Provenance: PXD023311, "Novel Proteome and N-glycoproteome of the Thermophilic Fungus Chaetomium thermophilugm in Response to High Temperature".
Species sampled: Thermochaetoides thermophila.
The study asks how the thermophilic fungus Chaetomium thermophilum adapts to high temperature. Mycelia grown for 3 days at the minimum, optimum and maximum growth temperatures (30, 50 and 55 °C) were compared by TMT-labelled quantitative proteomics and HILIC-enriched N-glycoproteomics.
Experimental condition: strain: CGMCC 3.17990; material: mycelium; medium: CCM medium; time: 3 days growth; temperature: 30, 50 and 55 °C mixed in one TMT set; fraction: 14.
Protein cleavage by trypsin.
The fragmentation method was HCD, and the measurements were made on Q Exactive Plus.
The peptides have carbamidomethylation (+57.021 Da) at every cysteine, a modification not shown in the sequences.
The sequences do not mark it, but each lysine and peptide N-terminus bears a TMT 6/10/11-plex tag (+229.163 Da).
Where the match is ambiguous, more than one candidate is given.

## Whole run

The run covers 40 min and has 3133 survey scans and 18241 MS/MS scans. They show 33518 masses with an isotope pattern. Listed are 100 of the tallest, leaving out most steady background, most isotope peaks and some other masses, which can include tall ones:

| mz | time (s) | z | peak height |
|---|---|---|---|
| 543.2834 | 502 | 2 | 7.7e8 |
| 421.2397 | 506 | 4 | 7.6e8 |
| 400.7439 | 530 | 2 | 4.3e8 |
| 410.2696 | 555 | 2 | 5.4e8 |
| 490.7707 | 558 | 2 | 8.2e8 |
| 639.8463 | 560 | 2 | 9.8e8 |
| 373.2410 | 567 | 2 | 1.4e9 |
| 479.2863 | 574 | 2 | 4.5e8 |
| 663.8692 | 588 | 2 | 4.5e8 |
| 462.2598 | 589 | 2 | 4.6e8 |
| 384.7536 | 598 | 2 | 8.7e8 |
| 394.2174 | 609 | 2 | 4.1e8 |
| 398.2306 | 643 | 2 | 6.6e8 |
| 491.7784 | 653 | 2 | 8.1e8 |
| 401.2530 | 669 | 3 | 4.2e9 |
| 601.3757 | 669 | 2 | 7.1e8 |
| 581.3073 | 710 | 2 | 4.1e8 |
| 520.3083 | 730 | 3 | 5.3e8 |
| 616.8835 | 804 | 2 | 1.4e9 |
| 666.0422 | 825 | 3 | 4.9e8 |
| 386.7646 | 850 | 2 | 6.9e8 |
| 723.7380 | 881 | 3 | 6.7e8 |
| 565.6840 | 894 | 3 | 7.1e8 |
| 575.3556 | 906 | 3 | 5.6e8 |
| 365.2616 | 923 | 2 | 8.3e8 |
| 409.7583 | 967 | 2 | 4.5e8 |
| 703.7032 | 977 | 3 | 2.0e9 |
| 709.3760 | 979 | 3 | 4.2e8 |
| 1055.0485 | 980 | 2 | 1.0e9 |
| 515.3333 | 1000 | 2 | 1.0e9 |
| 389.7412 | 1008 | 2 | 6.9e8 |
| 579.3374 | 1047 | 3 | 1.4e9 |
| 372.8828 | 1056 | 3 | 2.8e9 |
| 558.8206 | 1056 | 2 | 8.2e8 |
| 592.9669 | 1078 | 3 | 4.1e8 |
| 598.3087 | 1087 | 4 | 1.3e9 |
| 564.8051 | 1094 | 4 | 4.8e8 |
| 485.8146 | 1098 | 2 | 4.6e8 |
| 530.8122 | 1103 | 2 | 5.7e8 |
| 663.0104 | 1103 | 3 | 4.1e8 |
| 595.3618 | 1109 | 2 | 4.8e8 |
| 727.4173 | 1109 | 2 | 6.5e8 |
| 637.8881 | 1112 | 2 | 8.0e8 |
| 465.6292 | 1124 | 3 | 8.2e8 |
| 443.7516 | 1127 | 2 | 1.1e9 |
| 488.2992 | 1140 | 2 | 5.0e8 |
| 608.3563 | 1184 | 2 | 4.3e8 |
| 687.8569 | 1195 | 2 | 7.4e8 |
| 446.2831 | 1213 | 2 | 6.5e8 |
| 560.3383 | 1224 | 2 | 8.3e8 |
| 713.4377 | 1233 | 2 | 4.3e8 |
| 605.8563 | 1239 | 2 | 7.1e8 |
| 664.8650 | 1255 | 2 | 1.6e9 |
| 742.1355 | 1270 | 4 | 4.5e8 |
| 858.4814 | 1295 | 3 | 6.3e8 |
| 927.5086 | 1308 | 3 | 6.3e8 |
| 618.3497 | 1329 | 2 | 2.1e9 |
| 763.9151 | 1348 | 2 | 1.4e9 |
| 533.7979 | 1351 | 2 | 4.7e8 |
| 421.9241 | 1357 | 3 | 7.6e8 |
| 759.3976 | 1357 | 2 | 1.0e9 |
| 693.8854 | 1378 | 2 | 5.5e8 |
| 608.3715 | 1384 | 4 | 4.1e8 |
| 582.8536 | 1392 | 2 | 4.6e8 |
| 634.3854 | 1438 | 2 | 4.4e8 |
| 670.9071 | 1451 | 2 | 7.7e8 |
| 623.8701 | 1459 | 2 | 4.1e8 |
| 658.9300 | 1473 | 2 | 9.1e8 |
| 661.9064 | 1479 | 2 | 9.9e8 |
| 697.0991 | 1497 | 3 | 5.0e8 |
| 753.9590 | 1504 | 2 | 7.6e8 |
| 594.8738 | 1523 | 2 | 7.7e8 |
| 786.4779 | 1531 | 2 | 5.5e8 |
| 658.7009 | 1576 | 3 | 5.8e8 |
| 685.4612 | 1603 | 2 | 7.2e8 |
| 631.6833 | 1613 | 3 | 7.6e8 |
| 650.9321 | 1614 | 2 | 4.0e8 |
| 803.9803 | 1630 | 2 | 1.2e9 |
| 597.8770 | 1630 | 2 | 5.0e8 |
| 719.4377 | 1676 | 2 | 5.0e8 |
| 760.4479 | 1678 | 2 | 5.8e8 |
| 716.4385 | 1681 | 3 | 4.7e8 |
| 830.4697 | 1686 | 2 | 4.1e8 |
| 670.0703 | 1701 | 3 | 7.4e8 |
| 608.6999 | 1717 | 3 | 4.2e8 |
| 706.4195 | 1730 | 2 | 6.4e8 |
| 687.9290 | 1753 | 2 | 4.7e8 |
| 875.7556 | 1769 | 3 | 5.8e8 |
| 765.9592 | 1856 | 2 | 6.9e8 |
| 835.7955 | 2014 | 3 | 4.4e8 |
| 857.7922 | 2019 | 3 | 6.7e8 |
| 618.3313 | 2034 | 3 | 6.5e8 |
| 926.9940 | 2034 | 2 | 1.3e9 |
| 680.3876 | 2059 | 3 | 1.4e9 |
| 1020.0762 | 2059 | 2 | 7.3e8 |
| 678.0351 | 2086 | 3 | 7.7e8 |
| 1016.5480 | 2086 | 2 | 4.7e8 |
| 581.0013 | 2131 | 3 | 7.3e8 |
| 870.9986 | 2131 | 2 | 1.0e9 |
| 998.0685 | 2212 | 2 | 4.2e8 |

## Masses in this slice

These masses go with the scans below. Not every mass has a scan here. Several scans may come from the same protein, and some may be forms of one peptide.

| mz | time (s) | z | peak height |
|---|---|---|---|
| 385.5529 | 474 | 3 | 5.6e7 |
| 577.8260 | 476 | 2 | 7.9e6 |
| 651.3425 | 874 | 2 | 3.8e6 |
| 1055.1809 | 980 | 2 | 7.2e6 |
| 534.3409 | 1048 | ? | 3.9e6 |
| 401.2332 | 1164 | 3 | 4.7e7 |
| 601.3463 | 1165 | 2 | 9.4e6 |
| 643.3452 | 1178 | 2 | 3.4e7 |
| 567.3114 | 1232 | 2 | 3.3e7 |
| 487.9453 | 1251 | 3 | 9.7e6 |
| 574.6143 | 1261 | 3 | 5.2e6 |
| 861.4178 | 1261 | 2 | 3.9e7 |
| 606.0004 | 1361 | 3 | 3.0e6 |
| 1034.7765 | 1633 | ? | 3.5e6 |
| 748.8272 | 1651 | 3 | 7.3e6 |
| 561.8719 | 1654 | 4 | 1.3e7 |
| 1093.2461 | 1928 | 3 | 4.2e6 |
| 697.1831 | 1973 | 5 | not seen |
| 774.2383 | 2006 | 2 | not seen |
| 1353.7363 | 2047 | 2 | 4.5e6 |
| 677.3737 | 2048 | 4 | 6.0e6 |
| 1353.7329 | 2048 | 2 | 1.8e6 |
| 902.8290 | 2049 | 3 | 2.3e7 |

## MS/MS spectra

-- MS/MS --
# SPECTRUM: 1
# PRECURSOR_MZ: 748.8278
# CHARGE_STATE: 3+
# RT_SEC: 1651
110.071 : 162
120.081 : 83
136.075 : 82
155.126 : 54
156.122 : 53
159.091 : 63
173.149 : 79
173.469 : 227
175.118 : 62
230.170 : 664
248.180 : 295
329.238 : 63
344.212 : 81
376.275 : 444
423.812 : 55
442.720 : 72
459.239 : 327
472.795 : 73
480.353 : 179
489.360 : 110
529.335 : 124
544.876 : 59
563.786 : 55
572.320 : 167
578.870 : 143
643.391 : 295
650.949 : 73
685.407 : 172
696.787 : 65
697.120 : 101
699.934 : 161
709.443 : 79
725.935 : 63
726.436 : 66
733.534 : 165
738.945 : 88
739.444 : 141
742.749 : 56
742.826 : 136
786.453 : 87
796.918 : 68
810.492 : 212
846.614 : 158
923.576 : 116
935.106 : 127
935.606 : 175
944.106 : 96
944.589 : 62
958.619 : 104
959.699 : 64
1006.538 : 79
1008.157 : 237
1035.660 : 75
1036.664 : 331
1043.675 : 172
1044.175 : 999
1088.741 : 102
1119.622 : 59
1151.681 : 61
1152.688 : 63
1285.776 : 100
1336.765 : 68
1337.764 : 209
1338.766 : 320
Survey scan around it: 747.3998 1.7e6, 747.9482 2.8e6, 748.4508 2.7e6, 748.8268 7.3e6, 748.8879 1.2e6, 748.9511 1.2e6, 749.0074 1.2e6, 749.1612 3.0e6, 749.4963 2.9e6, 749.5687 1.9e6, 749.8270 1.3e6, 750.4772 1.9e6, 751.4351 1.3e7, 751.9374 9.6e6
Explained peaks:
230.170  whole tag
376.275  y1+
643.391  b7++
480.353  y4++
935.606  b10++ isotope
733.534  y2+
699.934  b8++
846.614  y3+
578.870  b6++
742.826  parent-H2O+++
935.106  b10++
529.335  b5++
958.619  y10++
1088.741  y5+
1285.776  b7+
472.795  b4++
650.949  y7++
959.699  y4+
329.238  b1+
944.589  b4+
544.876  y5++
423.812  y3++
Matches:
- VKEELVEIIKK	99%
Source protein: Fatty acid synthase subunit beta (CTHT_0037750, G0S867, Chaetomium thermophilum)

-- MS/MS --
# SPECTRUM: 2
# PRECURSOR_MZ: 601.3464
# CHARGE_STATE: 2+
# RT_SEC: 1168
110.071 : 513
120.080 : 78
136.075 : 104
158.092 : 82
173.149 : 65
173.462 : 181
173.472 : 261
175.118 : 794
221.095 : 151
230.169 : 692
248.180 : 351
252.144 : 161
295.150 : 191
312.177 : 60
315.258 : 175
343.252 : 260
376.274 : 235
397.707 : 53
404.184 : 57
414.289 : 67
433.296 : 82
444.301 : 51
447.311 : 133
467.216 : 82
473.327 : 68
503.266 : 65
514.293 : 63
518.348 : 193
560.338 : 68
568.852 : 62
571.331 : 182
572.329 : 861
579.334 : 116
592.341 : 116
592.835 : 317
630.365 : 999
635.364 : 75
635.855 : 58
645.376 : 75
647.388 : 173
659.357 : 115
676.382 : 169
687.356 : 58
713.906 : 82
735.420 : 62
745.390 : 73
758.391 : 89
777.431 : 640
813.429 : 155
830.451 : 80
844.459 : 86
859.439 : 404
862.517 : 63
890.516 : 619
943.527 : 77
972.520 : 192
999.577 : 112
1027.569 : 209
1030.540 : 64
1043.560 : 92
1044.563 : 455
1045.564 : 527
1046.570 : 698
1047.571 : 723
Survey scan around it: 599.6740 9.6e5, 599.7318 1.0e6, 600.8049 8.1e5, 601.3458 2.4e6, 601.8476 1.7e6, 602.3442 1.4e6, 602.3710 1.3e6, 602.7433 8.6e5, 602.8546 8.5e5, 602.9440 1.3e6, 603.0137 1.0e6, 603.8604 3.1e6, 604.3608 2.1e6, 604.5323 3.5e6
Explained peaks:
630.365  b4+
572.329  y4+
175.118  y1+
230.169  whole tag
777.431  b5+
890.516  b6+
110.071  Imm-H
859.439  y7+
592.835  parent-NH3++
343.252  b1+
1027.569  b7+
295.150  y2-NH3+
315.258  a1+
592.341  parent-H2O++
999.577  a7+
758.391  y6+
158.092  y1-NH3+
120.080  Imm-F
514.293  b7++
862.517  a6+
312.177  y2+
687.356  y5+
444.301  b2+
Matches:
- LTADFIHR	99%
Source protein: Fatty acid synthase subunit beta (CTHT_0037750, G0S867, Chaetomium thermophilum)

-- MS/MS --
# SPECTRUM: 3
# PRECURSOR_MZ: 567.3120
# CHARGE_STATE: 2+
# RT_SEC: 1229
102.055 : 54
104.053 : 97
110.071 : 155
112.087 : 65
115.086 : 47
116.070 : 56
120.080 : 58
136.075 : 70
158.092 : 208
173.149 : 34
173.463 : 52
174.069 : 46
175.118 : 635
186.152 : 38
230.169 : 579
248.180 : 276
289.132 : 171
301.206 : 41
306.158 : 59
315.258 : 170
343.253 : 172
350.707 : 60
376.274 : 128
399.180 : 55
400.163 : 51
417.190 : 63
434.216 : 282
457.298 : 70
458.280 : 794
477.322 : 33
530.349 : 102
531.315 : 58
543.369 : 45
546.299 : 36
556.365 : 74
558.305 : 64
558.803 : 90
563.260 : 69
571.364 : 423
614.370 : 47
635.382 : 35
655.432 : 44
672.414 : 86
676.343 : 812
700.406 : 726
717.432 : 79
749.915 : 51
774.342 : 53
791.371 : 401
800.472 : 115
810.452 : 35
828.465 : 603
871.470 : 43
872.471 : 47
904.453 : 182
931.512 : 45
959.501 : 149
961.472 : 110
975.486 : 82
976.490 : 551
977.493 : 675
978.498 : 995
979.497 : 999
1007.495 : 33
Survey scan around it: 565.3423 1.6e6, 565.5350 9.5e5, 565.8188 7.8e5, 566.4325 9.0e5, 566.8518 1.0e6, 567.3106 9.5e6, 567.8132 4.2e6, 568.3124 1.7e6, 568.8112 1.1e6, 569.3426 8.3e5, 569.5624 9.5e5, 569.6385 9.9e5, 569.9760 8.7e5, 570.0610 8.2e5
Explained peaks:
676.343  y5+
458.280  b2+
700.406  b4+
175.118  y1+
828.465  b5+
230.169  whole tag
571.364  b3+
791.371  y6+
434.216  y3+
158.092  y1-NH3+
343.253  b1+
289.132  y2-NH3+
315.258  a1+
959.501  b6+
800.472  a5+
104.053  Imm-M
558.803  parent-NH3++
672.414  a4+
563.260  y4+
112.087  Imm-R-NH3
558.305  parent-H2O++
417.190  y3-NH3+
306.158  y2+
102.055  Imm-E
774.342  y6-NH3+
931.512  a6+
543.369  a3+
810.452  b5-H2O+
Matches:
- IDIEQMR	99%
Source protein: Fatty acid synthase subunit beta (CTHT_0037750, G0S867, Chaetomium thermophilum)

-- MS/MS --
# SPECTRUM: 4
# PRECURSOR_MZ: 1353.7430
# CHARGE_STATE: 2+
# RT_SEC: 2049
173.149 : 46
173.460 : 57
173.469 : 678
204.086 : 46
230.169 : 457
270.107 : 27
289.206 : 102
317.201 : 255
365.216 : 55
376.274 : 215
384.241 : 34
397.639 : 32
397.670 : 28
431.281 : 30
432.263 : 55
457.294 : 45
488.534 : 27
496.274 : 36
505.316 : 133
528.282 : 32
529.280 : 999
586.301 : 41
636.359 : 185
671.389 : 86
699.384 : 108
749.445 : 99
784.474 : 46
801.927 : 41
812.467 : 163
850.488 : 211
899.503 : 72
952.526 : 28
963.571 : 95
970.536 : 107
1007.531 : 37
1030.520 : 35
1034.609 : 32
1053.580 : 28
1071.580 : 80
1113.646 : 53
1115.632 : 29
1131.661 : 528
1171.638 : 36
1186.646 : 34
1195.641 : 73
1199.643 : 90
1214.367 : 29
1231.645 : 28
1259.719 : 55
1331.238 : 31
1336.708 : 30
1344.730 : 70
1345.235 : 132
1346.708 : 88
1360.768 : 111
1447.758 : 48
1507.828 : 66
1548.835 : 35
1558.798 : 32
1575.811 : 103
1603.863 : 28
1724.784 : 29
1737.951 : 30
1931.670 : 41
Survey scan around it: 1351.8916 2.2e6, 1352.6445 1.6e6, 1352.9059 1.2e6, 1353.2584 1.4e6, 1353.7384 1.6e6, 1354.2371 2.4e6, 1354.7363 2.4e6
Explained peaks:
529.280  b3+
1131.661  y8+
230.169  whole tag
317.201  b1+
376.274  y1+
850.488  y5+
636.359  y3+
812.467  b6+
505.316  y2+
1345.235  parent-NH3++
1360.768  y10+
699.384  b5+
970.536  b8+
1575.811  b13+
289.206  a1+
749.445  y4+
963.571  y6+
1199.643  b10+
1346.708  b11+
671.389  a5+
1071.580  b9+
1195.641  y20++
899.503  b7+
1344.730  parent-H2O++
1507.828  y11+
1259.719  y9+
1113.646  y8-H2O+
1447.758  b12+
784.474  a6+
586.301  b4+
496.274  int(PN(+0.98)GLL)
1186.646  y20-H2O++
1034.609  y7+
1558.798  b13-NH3+
1053.580  b9-H2O+
952.526  b8-H2O+
270.107  int(PN(+0.98)G)
Matches:
- SPN(+0.98)GLLSATQFTQPALTLMEK	98%
Source protein: Fatty acid synthase subunit beta (CTHT_0037750, G0S867, Chaetomium thermophilum)

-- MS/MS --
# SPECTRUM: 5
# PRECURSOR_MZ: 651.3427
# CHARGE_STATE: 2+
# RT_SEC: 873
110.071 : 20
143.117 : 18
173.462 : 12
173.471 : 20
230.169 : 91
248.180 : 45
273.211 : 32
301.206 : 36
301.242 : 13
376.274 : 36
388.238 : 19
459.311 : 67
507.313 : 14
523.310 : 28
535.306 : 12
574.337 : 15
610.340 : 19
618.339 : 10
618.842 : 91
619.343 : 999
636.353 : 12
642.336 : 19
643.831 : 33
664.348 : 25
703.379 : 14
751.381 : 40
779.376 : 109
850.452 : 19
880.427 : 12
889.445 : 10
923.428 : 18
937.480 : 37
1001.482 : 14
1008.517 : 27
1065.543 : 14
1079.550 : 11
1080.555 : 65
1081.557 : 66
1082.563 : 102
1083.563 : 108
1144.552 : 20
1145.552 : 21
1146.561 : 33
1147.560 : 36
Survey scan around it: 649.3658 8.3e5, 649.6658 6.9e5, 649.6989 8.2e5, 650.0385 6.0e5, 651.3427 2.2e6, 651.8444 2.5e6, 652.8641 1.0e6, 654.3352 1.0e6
Explained peaks:
619.343  parent-CH4SO++
779.376  b5+
230.169  whole tag
459.311  y2-CH4SO+
751.381  a5+
937.480  y6-CH4SO+
376.274  y1+
301.206  b1+
273.211  a1+
523.310  y2+
664.348  b4+
642.336  parent-H2O++
850.452  y5-CH4SO+
388.238  b2+
574.337  y3-CH4SO+
1001.482  y6+
507.313  a3+
703.379  y4-CH4SO+
535.306  b3+
636.353  a4+
Matches:
- ASFEDM(+15.99)K	90%
Source protein: Fatty acid synthase subunit beta (CTHT_0037750, G0S867, Chaetomium thermophilum)

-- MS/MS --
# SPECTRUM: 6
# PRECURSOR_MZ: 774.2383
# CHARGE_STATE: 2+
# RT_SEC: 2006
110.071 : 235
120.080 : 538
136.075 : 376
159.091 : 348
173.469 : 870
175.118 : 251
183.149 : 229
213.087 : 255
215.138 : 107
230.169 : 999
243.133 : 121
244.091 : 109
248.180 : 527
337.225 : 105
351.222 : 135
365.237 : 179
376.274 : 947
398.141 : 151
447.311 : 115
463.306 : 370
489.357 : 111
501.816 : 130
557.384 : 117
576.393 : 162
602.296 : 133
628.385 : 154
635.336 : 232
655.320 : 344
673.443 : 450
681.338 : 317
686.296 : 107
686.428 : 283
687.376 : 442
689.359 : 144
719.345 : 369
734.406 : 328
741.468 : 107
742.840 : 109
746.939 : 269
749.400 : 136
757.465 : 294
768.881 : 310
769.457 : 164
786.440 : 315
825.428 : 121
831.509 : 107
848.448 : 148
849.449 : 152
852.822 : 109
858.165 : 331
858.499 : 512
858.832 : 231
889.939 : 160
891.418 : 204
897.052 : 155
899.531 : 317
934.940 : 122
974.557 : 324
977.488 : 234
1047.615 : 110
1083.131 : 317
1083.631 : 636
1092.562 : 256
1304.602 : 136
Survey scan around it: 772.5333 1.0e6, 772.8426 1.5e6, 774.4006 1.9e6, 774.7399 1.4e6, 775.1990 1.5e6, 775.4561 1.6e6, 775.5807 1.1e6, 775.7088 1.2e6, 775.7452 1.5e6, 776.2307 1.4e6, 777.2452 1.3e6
Explained peaks: no ion series assigned
Matches: no confident match

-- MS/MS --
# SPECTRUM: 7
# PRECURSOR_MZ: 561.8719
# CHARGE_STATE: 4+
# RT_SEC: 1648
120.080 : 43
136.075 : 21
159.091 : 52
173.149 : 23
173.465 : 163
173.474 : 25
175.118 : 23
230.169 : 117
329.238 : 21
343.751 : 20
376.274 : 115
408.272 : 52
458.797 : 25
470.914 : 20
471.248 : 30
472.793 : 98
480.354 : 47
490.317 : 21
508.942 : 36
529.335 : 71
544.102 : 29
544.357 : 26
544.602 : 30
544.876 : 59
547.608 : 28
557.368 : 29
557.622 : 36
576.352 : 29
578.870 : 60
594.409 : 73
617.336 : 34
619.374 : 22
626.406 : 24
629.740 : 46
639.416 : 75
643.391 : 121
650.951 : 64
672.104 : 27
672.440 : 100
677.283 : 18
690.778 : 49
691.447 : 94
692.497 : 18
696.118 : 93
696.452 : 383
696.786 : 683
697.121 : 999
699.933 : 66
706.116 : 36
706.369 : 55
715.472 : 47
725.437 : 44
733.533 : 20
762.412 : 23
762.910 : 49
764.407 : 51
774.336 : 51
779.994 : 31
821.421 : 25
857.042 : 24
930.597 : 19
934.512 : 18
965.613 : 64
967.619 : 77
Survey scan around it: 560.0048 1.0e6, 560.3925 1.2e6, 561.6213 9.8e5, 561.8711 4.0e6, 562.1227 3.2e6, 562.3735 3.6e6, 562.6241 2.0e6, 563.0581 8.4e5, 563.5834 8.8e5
Same neutral mass as scan 1, at another charge and at about the same time. The peaks in common include scan 1's b6++, b7++, b8++, y1+, y2+, y4++, y5++ and y7++.
Explained peaks:
643.391  b7++
230.169  whole tag
376.274  y1+
472.793  b4++
639.416  y10+++
594.409  y6++
529.335  b5++
699.933  b8++
650.951  y7++
578.870  b6++
544.876  y5++
408.272  b3++
715.472  y8++
480.354  y4++
557.622  parent-H2O++++ isotope
779.994  y9++
471.248  int(EELV)
557.368  parent-H2O++++
329.238  b1+
733.533  y2+
343.751  b2++
Matches:
- VKEELVEIIKK	99%
Source protein: Fatty acid synthase subunit beta (CTHT_0037750, G0S867, Chaetomium thermophilum)

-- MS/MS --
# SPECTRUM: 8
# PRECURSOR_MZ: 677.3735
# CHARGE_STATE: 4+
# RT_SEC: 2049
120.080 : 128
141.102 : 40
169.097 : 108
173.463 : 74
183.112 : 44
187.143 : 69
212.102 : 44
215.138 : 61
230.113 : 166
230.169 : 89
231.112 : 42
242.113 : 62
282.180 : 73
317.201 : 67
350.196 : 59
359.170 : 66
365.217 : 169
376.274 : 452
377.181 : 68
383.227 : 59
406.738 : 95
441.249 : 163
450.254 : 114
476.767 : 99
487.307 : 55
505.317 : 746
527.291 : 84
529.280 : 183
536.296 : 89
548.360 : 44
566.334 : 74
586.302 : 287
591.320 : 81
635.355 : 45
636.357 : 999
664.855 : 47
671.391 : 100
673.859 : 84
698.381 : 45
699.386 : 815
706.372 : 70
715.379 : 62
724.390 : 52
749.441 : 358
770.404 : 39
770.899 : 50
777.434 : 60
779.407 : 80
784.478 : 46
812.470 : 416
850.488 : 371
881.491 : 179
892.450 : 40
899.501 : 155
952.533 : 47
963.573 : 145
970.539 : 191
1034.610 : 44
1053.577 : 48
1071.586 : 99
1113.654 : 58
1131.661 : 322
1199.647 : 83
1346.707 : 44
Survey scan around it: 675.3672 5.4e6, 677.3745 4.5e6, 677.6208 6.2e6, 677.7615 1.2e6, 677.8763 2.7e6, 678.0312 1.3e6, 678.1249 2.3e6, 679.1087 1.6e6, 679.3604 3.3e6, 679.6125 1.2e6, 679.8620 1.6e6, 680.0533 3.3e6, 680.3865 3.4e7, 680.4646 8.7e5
The same neutral mass as scan 4, in a different charge state and at about the same time. The peaks in common include that scan's y1+, y2+, y3+, y4+, y5+, y6+, y7+ and y8+.
Explained peaks:
636.357  y3+
699.386  b5+
505.317  y2+
376.274  y1+
812.470  b6+
850.488  y5+
749.441  y4+
1131.661  y8+
586.302  b4+
970.539  b8+
529.280  b3+
881.491  b7-H2O+
230.113  int(TQ)
899.501  b7+
963.573  y6+
120.080  Imm-F
169.097  int(PA)
671.391  a5+
1071.586  b9+
230.169  whole tag
1199.647  b10+
566.334  y8++
282.180  int(PAL)
187.143  int(LT-CO)
377.181  int(TQF)
317.201  b1+
359.170  int(TQF-H2O)
215.138  int(LT)
383.227  int(PALT)
1113.654  y8-H2O+
487.307  y2-H2O+
1053.577  b9-H2O+
952.533  b8-H2O+
784.478  a6+
1346.707  b11+
1034.610  y7+
212.102  int(TQ-H2O)
141.102  int(PA-CO)
Matches:
- SPN(+0.98)GLLSATQFTQPALTLMEK	98%
Source protein: Fatty acid synthase subunit beta (CTHT_0037750, G0S867, Chaetomium thermophilum)

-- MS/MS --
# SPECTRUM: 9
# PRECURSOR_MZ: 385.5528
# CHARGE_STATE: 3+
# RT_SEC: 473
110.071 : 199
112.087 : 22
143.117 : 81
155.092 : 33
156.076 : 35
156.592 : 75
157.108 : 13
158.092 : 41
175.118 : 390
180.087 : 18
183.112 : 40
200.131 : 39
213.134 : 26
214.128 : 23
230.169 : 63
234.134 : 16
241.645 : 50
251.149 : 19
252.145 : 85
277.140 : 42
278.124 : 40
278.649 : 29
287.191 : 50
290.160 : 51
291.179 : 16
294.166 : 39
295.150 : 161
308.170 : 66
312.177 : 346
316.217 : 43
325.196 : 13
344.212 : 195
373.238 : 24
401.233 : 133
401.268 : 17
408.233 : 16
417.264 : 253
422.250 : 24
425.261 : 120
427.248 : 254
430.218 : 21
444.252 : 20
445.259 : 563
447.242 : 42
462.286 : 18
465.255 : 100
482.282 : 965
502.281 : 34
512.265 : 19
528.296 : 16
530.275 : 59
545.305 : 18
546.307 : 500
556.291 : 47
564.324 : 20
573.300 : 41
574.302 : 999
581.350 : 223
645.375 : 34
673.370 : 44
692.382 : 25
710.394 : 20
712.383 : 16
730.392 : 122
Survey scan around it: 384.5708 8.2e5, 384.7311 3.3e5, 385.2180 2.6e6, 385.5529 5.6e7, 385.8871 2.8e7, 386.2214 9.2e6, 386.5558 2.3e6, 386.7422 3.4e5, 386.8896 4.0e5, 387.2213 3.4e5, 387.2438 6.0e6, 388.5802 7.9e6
Explained peaks:
574.302  b4+
482.282  y4+
445.259  b3+
546.307  a4+
175.118  y1+
312.177  y2+
427.248  b3-H2O+
417.264  a3+
581.350  y5+
110.071  Imm-H
344.212  b2+
295.150  y2-NH3+
730.392  b6+
425.261  y3+
465.255  y4-NH3+
156.592  y2++
308.170  int(GIH)
230.169  whole tag
290.160  y8+++
241.645  y4++
287.191  b1+
556.291  b4-H2O+
673.370  b5+
316.217  a2+
158.092  y1-NH3+
294.166  y2-H2O+
645.375  a5+
213.134  y3++
692.382  y6-H2O+
112.087  Imm-R-NH3
710.394  y6+
564.324  y5-NH3+
251.149  int(IH)
291.179  y5++
408.233  y3-NH3+
712.383  b6-H2O+
157.108  y1-H2O+
Matches:
- GGTEVGIHR	99%
Source protein: DUF8035 domain-containing protein (CTHT_0014550, G0S1R6, Chaetomium thermophilum)

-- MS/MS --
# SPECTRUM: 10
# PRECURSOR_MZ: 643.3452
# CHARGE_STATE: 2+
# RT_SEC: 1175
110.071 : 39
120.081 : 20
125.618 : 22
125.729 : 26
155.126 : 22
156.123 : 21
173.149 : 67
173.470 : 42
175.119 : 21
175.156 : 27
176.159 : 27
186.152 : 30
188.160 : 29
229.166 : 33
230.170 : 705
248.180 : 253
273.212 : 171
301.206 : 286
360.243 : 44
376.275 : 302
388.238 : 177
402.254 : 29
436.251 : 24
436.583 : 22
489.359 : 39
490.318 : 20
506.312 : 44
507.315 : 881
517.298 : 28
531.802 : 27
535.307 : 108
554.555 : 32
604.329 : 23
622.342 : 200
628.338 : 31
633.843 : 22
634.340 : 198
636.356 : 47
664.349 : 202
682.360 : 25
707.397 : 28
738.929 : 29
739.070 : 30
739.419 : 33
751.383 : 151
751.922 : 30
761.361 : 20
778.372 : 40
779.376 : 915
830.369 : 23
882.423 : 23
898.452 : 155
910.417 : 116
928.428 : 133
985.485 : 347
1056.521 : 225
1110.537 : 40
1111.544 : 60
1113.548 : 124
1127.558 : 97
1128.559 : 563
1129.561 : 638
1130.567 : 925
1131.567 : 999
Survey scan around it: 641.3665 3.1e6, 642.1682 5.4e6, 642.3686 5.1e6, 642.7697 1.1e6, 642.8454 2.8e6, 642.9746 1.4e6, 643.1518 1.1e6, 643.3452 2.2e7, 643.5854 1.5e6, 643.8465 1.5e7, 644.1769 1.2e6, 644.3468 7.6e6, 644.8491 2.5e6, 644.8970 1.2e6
Compared with scan 5, this peptide measures about 16.00 Da lighter. Recurring here: that scan's b1+, b2+, b3+, b4+, b5+ and y1+. Moved by the same mass: that scan's y2+ to 507.315, y6+ to 985.485.
Explained peaks:
779.376  b5+
507.315  y2+
230.170  whole tag
985.485  y6+
376.275  y1+
301.206  b1+
664.349  b4+
622.342  y3+
634.340  parent-H2O++
388.238  b2+
273.212  a1+
898.452  y5+
751.383  y4+
910.417  b6+
535.307  b3+
636.356  a4+
360.243  a2+
517.298  b3-H2O+
882.423  a6+
604.329  y3-H2O+
120.081  Imm-F
761.361  b5-H2O+
Matches:
- ASFEDMK	99%
Source protein: Fatty acid synthase subunit beta (CTHT_0037750, G0S867, Chaetomium thermophilum)

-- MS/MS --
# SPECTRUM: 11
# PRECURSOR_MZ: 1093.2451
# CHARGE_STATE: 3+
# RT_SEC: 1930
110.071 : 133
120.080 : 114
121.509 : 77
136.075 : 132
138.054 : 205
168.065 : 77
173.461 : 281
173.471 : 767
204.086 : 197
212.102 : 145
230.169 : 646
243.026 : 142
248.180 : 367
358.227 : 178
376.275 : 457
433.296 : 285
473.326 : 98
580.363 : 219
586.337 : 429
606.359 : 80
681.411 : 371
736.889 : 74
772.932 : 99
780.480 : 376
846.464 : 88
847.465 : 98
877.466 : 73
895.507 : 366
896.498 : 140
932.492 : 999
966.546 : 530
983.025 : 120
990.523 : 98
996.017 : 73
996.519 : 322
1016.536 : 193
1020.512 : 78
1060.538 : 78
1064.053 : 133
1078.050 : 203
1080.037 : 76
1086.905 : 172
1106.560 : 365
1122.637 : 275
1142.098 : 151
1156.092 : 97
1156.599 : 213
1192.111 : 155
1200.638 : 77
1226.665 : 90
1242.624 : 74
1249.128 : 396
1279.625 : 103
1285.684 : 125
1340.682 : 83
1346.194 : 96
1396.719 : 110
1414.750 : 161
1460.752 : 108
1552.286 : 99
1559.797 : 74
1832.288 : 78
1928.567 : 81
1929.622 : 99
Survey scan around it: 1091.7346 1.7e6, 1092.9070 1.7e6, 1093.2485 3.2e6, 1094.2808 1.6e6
Explained peaks:
932.492  b14++
230.169  whole tag
966.546  y7+
376.275  y1+
586.337  b3+
1249.128  b20++
780.480  y5+
681.411  y4+
895.507  y6+
1106.560  b17++
996.519  b15++
433.296  y2+
1122.637  y9+
580.363  y3+
1156.599  b18++ isotope
1078.050  b16++
1016.536  b6-NH3+
358.227  b1+
1086.905  parent-H2O+++
136.075  Imm-Y
1285.684  y10+
120.080  Imm-F
1396.719  y11-NH3+
772.932  b11++
1156.092  b18++
1346.194  y22++
1226.665  b8-NH3+
846.464  b12++
1340.682  b22-NH3++
1200.638  y20++
877.466  b5+
Matches:
- QLDQYRPLSLTFGDQYGVADVTFGK picked at isotope +1	99%
Source protein: Exosome complex component RRP45 (CTHT_0027490, G0S755, Chaetomium thermophilum)

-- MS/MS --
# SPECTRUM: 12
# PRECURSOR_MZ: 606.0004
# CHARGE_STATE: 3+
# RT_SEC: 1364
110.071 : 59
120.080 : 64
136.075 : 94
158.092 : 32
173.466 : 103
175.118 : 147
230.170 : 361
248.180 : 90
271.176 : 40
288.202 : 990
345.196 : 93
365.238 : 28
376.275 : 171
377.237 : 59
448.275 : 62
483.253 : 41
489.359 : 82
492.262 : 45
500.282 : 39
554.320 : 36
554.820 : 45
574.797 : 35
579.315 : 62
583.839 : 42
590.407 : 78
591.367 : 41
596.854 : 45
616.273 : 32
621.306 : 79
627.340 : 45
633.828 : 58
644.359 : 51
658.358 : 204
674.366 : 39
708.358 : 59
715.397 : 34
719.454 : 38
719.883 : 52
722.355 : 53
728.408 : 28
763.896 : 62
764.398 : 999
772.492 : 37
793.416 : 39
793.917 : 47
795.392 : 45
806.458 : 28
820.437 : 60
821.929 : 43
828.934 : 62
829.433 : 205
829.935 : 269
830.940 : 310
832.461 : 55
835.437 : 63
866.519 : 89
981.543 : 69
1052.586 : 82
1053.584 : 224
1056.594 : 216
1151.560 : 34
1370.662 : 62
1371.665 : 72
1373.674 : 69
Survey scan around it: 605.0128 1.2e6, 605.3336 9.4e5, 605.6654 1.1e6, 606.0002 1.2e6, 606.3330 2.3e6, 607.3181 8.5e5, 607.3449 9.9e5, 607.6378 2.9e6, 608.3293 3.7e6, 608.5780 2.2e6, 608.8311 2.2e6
Explained peaks:
764.398  b9++
288.202  y2+
230.170  whole tag
658.358  b7++
175.118  y1+
136.075  Imm-Y
120.080  Imm-F
448.275  b2+
579.315  b3+
377.237  b1+
708.358  b4+
719.883  y10++
554.820  y7++ isotope
795.392  b5+
483.253  y4-NH3+
271.176  y2-NH3+
500.282  y4+
554.320  y7++
158.092  y1-NH3+
Matches:
- FAMESYKPDLR picked at isotope +1	99%
Source protein: tRNA ligase (CTHT_0034810, G0S6G2, Chaetomium thermophilum)

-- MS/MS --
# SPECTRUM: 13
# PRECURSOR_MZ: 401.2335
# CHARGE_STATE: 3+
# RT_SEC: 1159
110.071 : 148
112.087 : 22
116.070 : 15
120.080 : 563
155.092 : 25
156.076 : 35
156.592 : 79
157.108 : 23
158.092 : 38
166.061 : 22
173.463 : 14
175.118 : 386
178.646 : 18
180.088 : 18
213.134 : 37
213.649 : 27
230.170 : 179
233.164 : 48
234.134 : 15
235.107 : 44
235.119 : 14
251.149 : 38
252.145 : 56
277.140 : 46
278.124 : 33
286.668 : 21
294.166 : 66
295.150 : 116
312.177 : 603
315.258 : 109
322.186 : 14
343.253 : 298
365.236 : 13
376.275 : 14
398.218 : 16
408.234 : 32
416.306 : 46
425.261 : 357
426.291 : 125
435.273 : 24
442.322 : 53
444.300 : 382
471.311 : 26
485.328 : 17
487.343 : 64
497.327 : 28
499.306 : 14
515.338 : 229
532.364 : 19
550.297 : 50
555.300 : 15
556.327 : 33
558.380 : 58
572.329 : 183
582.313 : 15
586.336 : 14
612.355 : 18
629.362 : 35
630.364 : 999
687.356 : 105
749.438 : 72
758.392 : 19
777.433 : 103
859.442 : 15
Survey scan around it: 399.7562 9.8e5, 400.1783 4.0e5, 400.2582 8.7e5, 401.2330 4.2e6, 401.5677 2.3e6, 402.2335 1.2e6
Same neutral mass as scan 2, in a different charge state and at about the same time. The peaks in common include that scan's b4+, b5+, y1+, y2+, y4+, y5+, y6+ and y7+.
Explained peaks:
630.364  b4+
312.177  y2+
120.080  Imm-F
175.118  y1+
444.300  b2+
425.261  y3+
343.253  b1+
515.338  b3+
572.329  y4+
230.170  whole tag
110.071  Imm-H
426.291  b2-H2O+
295.150  y2-NH3+
315.258  a1+
687.356  y5+
777.433  b5+
156.592  y2++
749.438  a5+
294.166  y2-H2O+
487.343  a3+
416.306  a2+
158.092  y1-NH3+
251.149  int(IH)
213.134  y3++
408.234  y3-NH3+
497.327  b3-H2O+
157.108  y1-H2O+
112.087  Imm-R-NH3
286.668  y4++
758.392  y6+
612.355  b4-H2O+
398.218  int(FIH)
555.300  y4-NH3+
859.442  y7+
Matches:
- LTADFIHR	99%
Source protein: Fatty acid synthase subunit beta (CTHT_0037750, G0S867, Chaetomium thermophilum)

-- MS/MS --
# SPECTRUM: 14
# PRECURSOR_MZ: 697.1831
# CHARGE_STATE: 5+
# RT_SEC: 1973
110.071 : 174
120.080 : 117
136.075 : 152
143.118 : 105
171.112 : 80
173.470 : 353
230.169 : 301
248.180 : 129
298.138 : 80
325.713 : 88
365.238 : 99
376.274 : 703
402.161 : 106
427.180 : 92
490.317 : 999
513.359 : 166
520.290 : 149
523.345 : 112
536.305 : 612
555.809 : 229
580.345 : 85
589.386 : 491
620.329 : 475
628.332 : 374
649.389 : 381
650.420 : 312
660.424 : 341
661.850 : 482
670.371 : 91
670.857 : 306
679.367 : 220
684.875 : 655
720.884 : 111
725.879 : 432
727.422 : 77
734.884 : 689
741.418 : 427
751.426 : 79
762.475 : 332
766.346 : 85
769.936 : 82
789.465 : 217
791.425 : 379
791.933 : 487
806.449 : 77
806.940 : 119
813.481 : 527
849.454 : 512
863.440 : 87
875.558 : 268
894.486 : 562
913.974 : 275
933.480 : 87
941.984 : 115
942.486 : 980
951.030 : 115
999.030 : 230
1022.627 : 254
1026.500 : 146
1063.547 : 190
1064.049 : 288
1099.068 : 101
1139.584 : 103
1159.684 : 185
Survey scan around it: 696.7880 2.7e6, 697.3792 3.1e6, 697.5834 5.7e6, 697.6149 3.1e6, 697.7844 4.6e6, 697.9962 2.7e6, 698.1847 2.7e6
Explained peaks:
376.274  y1+
734.884  b11++
536.305  y2+
894.486  y13++
813.481  b5+
791.933  b12++ isotope
661.850  b10-H2O++
620.329  b9++
725.879  b11-H2O++
649.389  y3+
791.425  b12++
762.475  y4+
650.420  b4+
670.857  b10++
230.169  whole tag
875.558  y5+
1022.627  y6+
555.809  b8++
1159.684  y7+
110.071  Imm-H
513.359  b3+
136.075  Imm-Y
520.290  b7++
806.940  y11-NH3++
120.080  Imm-F
951.030  y14++
402.161  int(SAQD)
427.180  int(PEAE)
325.713  b4++
580.345  y7++
298.138  int(PEA)
751.426  y10++
806.449  y11-H2O++
Matches:
- VLAHYPEAETQLISAQDVQHFLLLCK	99%
Source protein: Fatty acid synthase subunit beta (CTHT_0037750, G0S867, Chaetomium thermophilum)

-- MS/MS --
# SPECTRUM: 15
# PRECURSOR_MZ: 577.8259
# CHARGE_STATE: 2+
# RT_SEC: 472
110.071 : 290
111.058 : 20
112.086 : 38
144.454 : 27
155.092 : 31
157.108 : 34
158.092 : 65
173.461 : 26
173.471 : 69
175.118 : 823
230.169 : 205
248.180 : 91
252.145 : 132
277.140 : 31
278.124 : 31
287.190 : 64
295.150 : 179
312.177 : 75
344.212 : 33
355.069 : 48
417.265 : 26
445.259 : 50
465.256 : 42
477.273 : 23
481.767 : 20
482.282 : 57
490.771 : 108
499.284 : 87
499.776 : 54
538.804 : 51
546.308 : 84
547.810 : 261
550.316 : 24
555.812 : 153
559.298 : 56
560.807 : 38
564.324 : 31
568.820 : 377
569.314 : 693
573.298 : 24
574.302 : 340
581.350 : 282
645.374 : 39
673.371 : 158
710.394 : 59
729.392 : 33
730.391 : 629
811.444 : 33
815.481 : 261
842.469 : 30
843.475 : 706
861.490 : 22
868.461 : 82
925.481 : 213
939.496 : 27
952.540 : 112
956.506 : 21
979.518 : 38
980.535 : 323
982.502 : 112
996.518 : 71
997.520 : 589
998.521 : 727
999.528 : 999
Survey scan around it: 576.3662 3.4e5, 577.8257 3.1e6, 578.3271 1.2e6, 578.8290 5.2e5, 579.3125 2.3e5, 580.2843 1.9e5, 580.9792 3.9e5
The same neutral mass as scan 9, at another charge and at about the same time. Recurring here: scan 9's b4+, b5+, b6+, y1+, y2+, y4+, y5+ and y6+.
Explained peaks:
175.118  y1+
843.475  b7+
569.314  parent-NH3++
730.391  b6+
568.820  parent-H2O++
574.302  b4+
980.535  b8+
110.071  Imm-H
581.350  y5+
815.481  a7+
230.169  whole tag
295.150  y2-NH3+
673.371  b5+
952.540  a8+
490.771  b8++
546.308  a4+
868.461  y8+
312.177  y2+
158.092  y1-NH3+
287.190  b1+
710.394  y6+
482.282  y4+
445.259  b3+
465.256  y4-NH3+
645.374  a5+
112.086  Imm-R-NH3
157.108  y1-H2O+
344.212  b2+
811.444  y7+
564.324  y5-NH3+
417.265  a3+
481.767  b8-H2O++
Matches:
- GGTEVGIHR	99%
Source protein: DUF8035 domain-containing protein (CTHT_0014550, G0S1R6, Chaetomium thermophilum)

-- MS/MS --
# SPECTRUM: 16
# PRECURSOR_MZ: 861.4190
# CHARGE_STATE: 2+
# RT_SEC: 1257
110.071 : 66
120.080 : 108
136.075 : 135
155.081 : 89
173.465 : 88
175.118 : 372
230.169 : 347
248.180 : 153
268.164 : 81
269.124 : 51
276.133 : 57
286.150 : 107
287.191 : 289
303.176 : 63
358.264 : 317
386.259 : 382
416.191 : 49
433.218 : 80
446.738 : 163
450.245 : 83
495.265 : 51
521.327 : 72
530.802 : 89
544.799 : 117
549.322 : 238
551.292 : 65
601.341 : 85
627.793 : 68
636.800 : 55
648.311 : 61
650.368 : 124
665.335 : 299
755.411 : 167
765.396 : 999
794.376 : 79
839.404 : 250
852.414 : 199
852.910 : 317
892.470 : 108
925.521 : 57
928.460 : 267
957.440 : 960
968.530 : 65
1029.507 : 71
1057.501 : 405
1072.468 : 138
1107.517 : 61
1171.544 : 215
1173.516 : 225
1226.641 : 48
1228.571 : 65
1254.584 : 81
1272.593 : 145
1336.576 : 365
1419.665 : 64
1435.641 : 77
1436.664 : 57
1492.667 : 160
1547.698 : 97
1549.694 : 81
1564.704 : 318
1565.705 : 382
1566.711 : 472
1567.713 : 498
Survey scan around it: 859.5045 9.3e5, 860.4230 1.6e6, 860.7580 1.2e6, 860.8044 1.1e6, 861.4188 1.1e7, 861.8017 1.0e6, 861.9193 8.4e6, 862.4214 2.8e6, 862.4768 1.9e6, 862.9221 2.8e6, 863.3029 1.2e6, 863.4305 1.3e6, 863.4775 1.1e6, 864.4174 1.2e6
Explained peaks:
765.396  b5+
957.440  y7+
1057.501  b7+
386.259  b2+
175.118  y1+
1336.576  y10+
230.169  whole tag
358.264  a2+
852.910  parent-NH3++
665.335  y5+
287.191  b1+
928.460  b6+
549.322  b3+
1173.516  y9+
1171.544  b8+
852.414  parent-H2O++
1272.593  b9+
1072.468  y8+
136.075  Imm-Y
650.368  b4+
120.080  Imm-F
286.150  y2-NH3+
450.245  y3+
1254.584  b9-H2O+
433.218  y3-NH3+
794.376  y6+
1435.641  y11+
521.327  a3+
1029.507  a7+
551.292  y4+
1419.665  b10+
303.176  y2+
648.311  y5-NH3+
276.133  int(FQ)
Matches:
- GVYTDYENTFQR	99%
Source protein: Fatty acid synthase subunit beta (CTHT_0037750, G0S867, Chaetomium thermophilum)

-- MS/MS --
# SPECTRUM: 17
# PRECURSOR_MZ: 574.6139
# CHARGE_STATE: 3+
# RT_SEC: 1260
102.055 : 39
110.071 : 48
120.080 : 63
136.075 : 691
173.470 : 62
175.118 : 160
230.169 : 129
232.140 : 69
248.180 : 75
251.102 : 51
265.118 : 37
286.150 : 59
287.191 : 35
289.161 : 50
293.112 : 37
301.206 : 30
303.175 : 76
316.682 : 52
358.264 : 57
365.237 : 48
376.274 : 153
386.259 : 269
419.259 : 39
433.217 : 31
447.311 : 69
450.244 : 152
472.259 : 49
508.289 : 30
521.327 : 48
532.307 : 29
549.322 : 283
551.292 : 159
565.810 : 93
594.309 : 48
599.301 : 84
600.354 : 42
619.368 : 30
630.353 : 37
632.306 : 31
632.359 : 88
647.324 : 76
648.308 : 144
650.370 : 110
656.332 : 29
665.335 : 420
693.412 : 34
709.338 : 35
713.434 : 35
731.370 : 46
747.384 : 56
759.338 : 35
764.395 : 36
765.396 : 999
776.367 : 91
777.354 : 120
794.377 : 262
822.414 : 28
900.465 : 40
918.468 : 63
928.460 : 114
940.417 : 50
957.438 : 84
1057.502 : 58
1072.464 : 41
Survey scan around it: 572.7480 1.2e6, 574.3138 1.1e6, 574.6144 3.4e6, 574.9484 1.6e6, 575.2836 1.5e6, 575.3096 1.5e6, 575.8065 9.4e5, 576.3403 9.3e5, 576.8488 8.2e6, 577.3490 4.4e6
Same neutral mass as scan 16, at another charge and at about the same time. Recurring here: scan 16's y1+, y2+, y3+, y4+, y5+, y6+, y7+ and y8+.
Explained peaks:
765.396  b5+
136.075  Imm-Y
665.335  y5+
549.322  b3+
386.259  b2+
794.377  y6+
175.118  y1+
551.292  y4+
450.244  y3+
648.308  y5-NH3+
230.169  whole tag
777.354  y6-NH3+
928.460  b6+
650.370  b4+
776.367  y6-H2O+
632.359  b4-H2O+
957.438  y7+
647.324  y5-H2O+
303.175  y2+
120.080  Imm-F
286.150  y2-NH3+
1057.502  b7+
358.264  a2+
747.384  b5-H2O+
940.417  y7-NH3+
521.327  a3+
1072.464  y8+
900.465  a6+
102.055  Imm-E
293.112  int(YE)
265.118  int(YT)
287.191  b1+
433.217  y3-NH3+
Matches:
- GVYTDYENTFQR	99%
Source protein: Fatty acid synthase subunit beta (CTHT_0037750, G0S867, Chaetomium thermophilum)

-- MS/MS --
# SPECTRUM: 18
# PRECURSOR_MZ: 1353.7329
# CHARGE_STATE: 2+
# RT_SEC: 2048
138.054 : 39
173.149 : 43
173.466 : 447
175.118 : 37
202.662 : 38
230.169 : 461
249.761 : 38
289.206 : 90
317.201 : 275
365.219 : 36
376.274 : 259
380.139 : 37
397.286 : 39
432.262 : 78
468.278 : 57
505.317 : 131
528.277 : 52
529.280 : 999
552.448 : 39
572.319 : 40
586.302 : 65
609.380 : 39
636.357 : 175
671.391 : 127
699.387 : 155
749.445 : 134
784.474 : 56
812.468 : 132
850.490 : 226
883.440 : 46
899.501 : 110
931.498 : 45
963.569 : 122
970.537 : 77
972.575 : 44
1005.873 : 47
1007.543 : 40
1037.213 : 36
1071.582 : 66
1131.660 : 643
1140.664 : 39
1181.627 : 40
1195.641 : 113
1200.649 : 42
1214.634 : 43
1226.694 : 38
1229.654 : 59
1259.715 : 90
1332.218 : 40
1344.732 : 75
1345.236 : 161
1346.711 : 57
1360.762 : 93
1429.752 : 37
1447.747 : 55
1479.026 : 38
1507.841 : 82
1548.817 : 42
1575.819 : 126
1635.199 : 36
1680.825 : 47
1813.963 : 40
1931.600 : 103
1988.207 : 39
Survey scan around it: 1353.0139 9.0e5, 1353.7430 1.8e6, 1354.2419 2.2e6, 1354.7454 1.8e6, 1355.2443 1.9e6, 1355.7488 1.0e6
The same neutral mass as scan 8, in a different charge state and at about the same time. Shared peaks include that scan's b11+, y1+, y2+, y3+, y4+, y5+, y6+ and y8+.
Explained peaks:
529.280  b3+
1131.660  y8+
230.169  whole tag
317.201  b1+
376.274  y1+
850.490  y5+
636.357  y3+
1345.236  parent-NH3++
699.387  b5+
749.445  y4+
812.468  b6+
505.317  y2+
671.391  a5+
1575.819  b13+
963.569  y6+
1195.641  y20++
899.501  b7+
1360.762  y10+
289.206  a1+
1259.715  y9+
1507.841  y11+
970.537  b8+
1344.732  parent-H2O++
1071.582  b9+
586.302  b4+
1346.711  b11+
784.474  a6+
1447.747  b12+
1181.627  b10-H2O+
1429.752  b12-H2O+
Matches:
- SPN(+0.98)GLLSATQFTQPALTLMEK	98%
Source protein: Fatty acid synthase subunit beta (CTHT_0037750, G0S867, Chaetomium thermophilum)

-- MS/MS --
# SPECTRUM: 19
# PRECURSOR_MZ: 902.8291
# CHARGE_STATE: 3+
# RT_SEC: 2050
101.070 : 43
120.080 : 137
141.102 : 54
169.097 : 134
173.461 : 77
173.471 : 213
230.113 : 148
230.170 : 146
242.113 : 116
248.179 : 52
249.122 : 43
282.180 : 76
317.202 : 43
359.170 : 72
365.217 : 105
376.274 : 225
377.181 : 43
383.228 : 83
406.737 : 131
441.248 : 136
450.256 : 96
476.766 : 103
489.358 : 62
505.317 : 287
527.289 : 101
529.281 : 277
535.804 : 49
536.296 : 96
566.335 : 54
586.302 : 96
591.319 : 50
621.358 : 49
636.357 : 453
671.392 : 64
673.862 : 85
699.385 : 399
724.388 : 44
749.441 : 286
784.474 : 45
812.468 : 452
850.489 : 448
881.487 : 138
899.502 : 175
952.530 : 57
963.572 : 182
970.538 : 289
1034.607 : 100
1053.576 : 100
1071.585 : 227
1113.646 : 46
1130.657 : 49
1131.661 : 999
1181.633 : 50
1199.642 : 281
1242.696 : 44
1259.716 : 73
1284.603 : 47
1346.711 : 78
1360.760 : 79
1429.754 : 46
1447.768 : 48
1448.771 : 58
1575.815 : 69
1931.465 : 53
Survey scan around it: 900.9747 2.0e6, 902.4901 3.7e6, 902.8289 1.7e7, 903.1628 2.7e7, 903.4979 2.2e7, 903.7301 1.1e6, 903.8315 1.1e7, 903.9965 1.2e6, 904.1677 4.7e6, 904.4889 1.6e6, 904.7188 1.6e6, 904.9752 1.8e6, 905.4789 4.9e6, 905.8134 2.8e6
Same neutral mass as scan 8, at another charge and at about the same time. Shared peaks include scan 8's y2+, y3+, y4+, y5+, y6+, y7+, y8+ and y8++.
Explained peaks:
1131.661  y8+
636.357  y3+
812.468  b6+
850.489  y5+
699.385  b5+
970.538  b8+
505.317  y2+
749.441  y4+
1199.642  b10+
529.281  b3+
1071.585  b9+
376.274  y1+
963.572  y6+
899.502  b7+
230.113  int(TQ)
230.170  whole tag
881.487  b7-H2O+
120.080  Imm-F
169.097  int(PA)
1053.576  b9-H2O+
1034.607  y7+
586.302  b4+
383.228  int(PALT)
1360.760  y10+
1346.711  b11+
282.180  int(PAL)
1259.716  y9+
359.170  int(TQF-H2O)
1575.815  b13+
671.392  a5+
1448.771  b12+ isotope
952.530  b8-H2O+
566.335  y8++
141.102  int(PA-CO)
1181.633  b10-H2O+
621.358  y9-H2O++
1447.768  b12+
1113.646  y8-H2O+
1429.754  b12-H2O+
784.474  a6+
1242.696  y9-NH3+
377.181  int(TQF)
249.122  int(FT)
317.202  b1+
101.070  Imm-Q
Matches:
- SPN(+0.98)GLLSATQFTQPALTLMEK	98%
Source protein: Fatty acid synthase subunit beta (CTHT_0037750, G0S867, Chaetomium thermophilum)

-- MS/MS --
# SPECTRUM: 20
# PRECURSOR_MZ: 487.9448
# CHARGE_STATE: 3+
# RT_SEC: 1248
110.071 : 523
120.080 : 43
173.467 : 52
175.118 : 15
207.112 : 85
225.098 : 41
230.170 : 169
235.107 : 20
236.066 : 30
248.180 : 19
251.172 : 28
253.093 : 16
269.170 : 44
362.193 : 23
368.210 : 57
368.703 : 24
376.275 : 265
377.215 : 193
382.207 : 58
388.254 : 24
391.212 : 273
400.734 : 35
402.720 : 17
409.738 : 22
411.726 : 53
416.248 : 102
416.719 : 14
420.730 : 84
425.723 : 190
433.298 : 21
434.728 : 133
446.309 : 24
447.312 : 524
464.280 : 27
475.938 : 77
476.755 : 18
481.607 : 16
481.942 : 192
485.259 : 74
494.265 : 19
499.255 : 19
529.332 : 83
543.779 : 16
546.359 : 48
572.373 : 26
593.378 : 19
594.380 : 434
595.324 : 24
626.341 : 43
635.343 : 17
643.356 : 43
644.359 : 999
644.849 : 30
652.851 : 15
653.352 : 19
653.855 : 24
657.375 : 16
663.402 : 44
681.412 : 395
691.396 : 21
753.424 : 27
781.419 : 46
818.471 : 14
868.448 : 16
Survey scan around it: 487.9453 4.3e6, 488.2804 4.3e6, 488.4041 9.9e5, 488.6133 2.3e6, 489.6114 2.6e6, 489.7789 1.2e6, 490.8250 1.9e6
Explained peaks:
644.359  b3+
447.312  y2+
110.071  Imm-H
594.380  y3+
681.412  y4+
391.212  b4++
376.275  y1+
481.942  parent-H2O+++
425.723  b5-H2O++
230.170  whole tag
434.728  b5++
416.248  b1+
207.112  int(SF-CO)
529.332  b2+
382.207  b4-H2O++
781.419  b4+
663.402  y4-H2O+
120.080  Imm-F
225.098  int(HS)
400.734  y5-H2O++
753.424  a4+
388.254  a1+
409.738  y5++
235.107  int(SF)
499.255  b6-H2O++
868.448  b5+
253.093  int(DH)
543.779  b7++
818.471  y5+
Matches:
- WIDHSFAK	99%
Source protein: Fatty acid synthase subunit beta (CTHT_0037750, G0S867, Chaetomium thermophilum)

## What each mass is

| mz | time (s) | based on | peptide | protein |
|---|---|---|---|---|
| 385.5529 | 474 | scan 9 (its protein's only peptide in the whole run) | GGTEVGIHR | DUF8035 domain-containing protein (G0S1R6) (rests on one peptide) |
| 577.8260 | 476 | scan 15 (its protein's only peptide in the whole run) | GGTEVGIHR | DUF8035 domain-containing protein (G0S1R6) (rests on one peptide) |
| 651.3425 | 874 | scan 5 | ASFEDM(+15.99)K | Fatty acid synthase subunit beta (G0S867) |
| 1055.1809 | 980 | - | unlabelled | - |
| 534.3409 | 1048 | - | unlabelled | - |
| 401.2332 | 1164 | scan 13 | LTADFIHR | Fatty acid synthase subunit beta (G0S867) |
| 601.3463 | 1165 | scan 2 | LTADFIHR | Fatty acid synthase subunit beta (G0S867) |
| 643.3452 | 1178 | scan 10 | ASFEDMK | Fatty acid synthase subunit beta (G0S867) |
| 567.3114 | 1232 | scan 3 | IDIEQMR | Fatty acid synthase subunit beta (G0S867) |
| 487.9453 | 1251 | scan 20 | WIDHSFAK | Fatty acid synthase subunit beta (G0S867) |
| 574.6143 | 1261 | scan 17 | GVYTDYENTFQR | Fatty acid synthase subunit beta (G0S867) |
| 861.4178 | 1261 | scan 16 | GVYTDYENTFQR | Fatty acid synthase subunit beta (G0S867) |
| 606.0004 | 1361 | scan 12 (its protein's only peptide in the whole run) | FAMESYKPDLR picked at isotope +1 | tRNA ligase (G0S6G2) (rests on one peptide) |
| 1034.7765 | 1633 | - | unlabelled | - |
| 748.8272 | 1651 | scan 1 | VKEELVEIIKK | Fatty acid synthase subunit beta (G0S867) |
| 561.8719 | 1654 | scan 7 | VKEELVEIIKK | Fatty acid synthase subunit beta (G0S867) |
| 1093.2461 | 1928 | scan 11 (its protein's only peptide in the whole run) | QLDQYRPLSLTFGDQYGVADVTFGK picked at isotope +1 | Exosome complex component RRP45 (G0S755) (rests on one peptide) |
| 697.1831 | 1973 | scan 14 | VLAHYPEAETQLISAQDVQHFLLLCK | Fatty acid synthase subunit beta (G0S867) |
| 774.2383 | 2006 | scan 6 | unlabelled | - |
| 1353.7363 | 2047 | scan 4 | SPN(+0.98)GLLSATQFTQPALTLMEK | Fatty acid synthase subunit beta (G0S867) |
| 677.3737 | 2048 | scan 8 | SPN(+0.98)GLLSATQFTQPALTLMEK | Fatty acid synthase subunit beta (G0S867) |
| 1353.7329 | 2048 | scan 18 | SPN(+0.98)GLLSATQFTQPALTLMEK | Fatty acid synthase subunit beta (G0S867) |
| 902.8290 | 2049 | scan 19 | SPN(+0.98)GLLSATQFTQPALTLMEK | Fatty acid synthase subunit beta (G0S867) |

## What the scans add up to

- Scans 1, 2, 3, 4, 5, 7, 8, 10, 13, 14, 16, 17, 18, 19 and 20: 8 peptides of Fatty acid synthase subunit beta (CTHT_0037750, G0S867, Chaetomium thermophilum). These scans cover residues 951-966, 997-1022, 1438-1449, 1798-1825, 1954-1960 and 1968-1978 of its 2122 residues.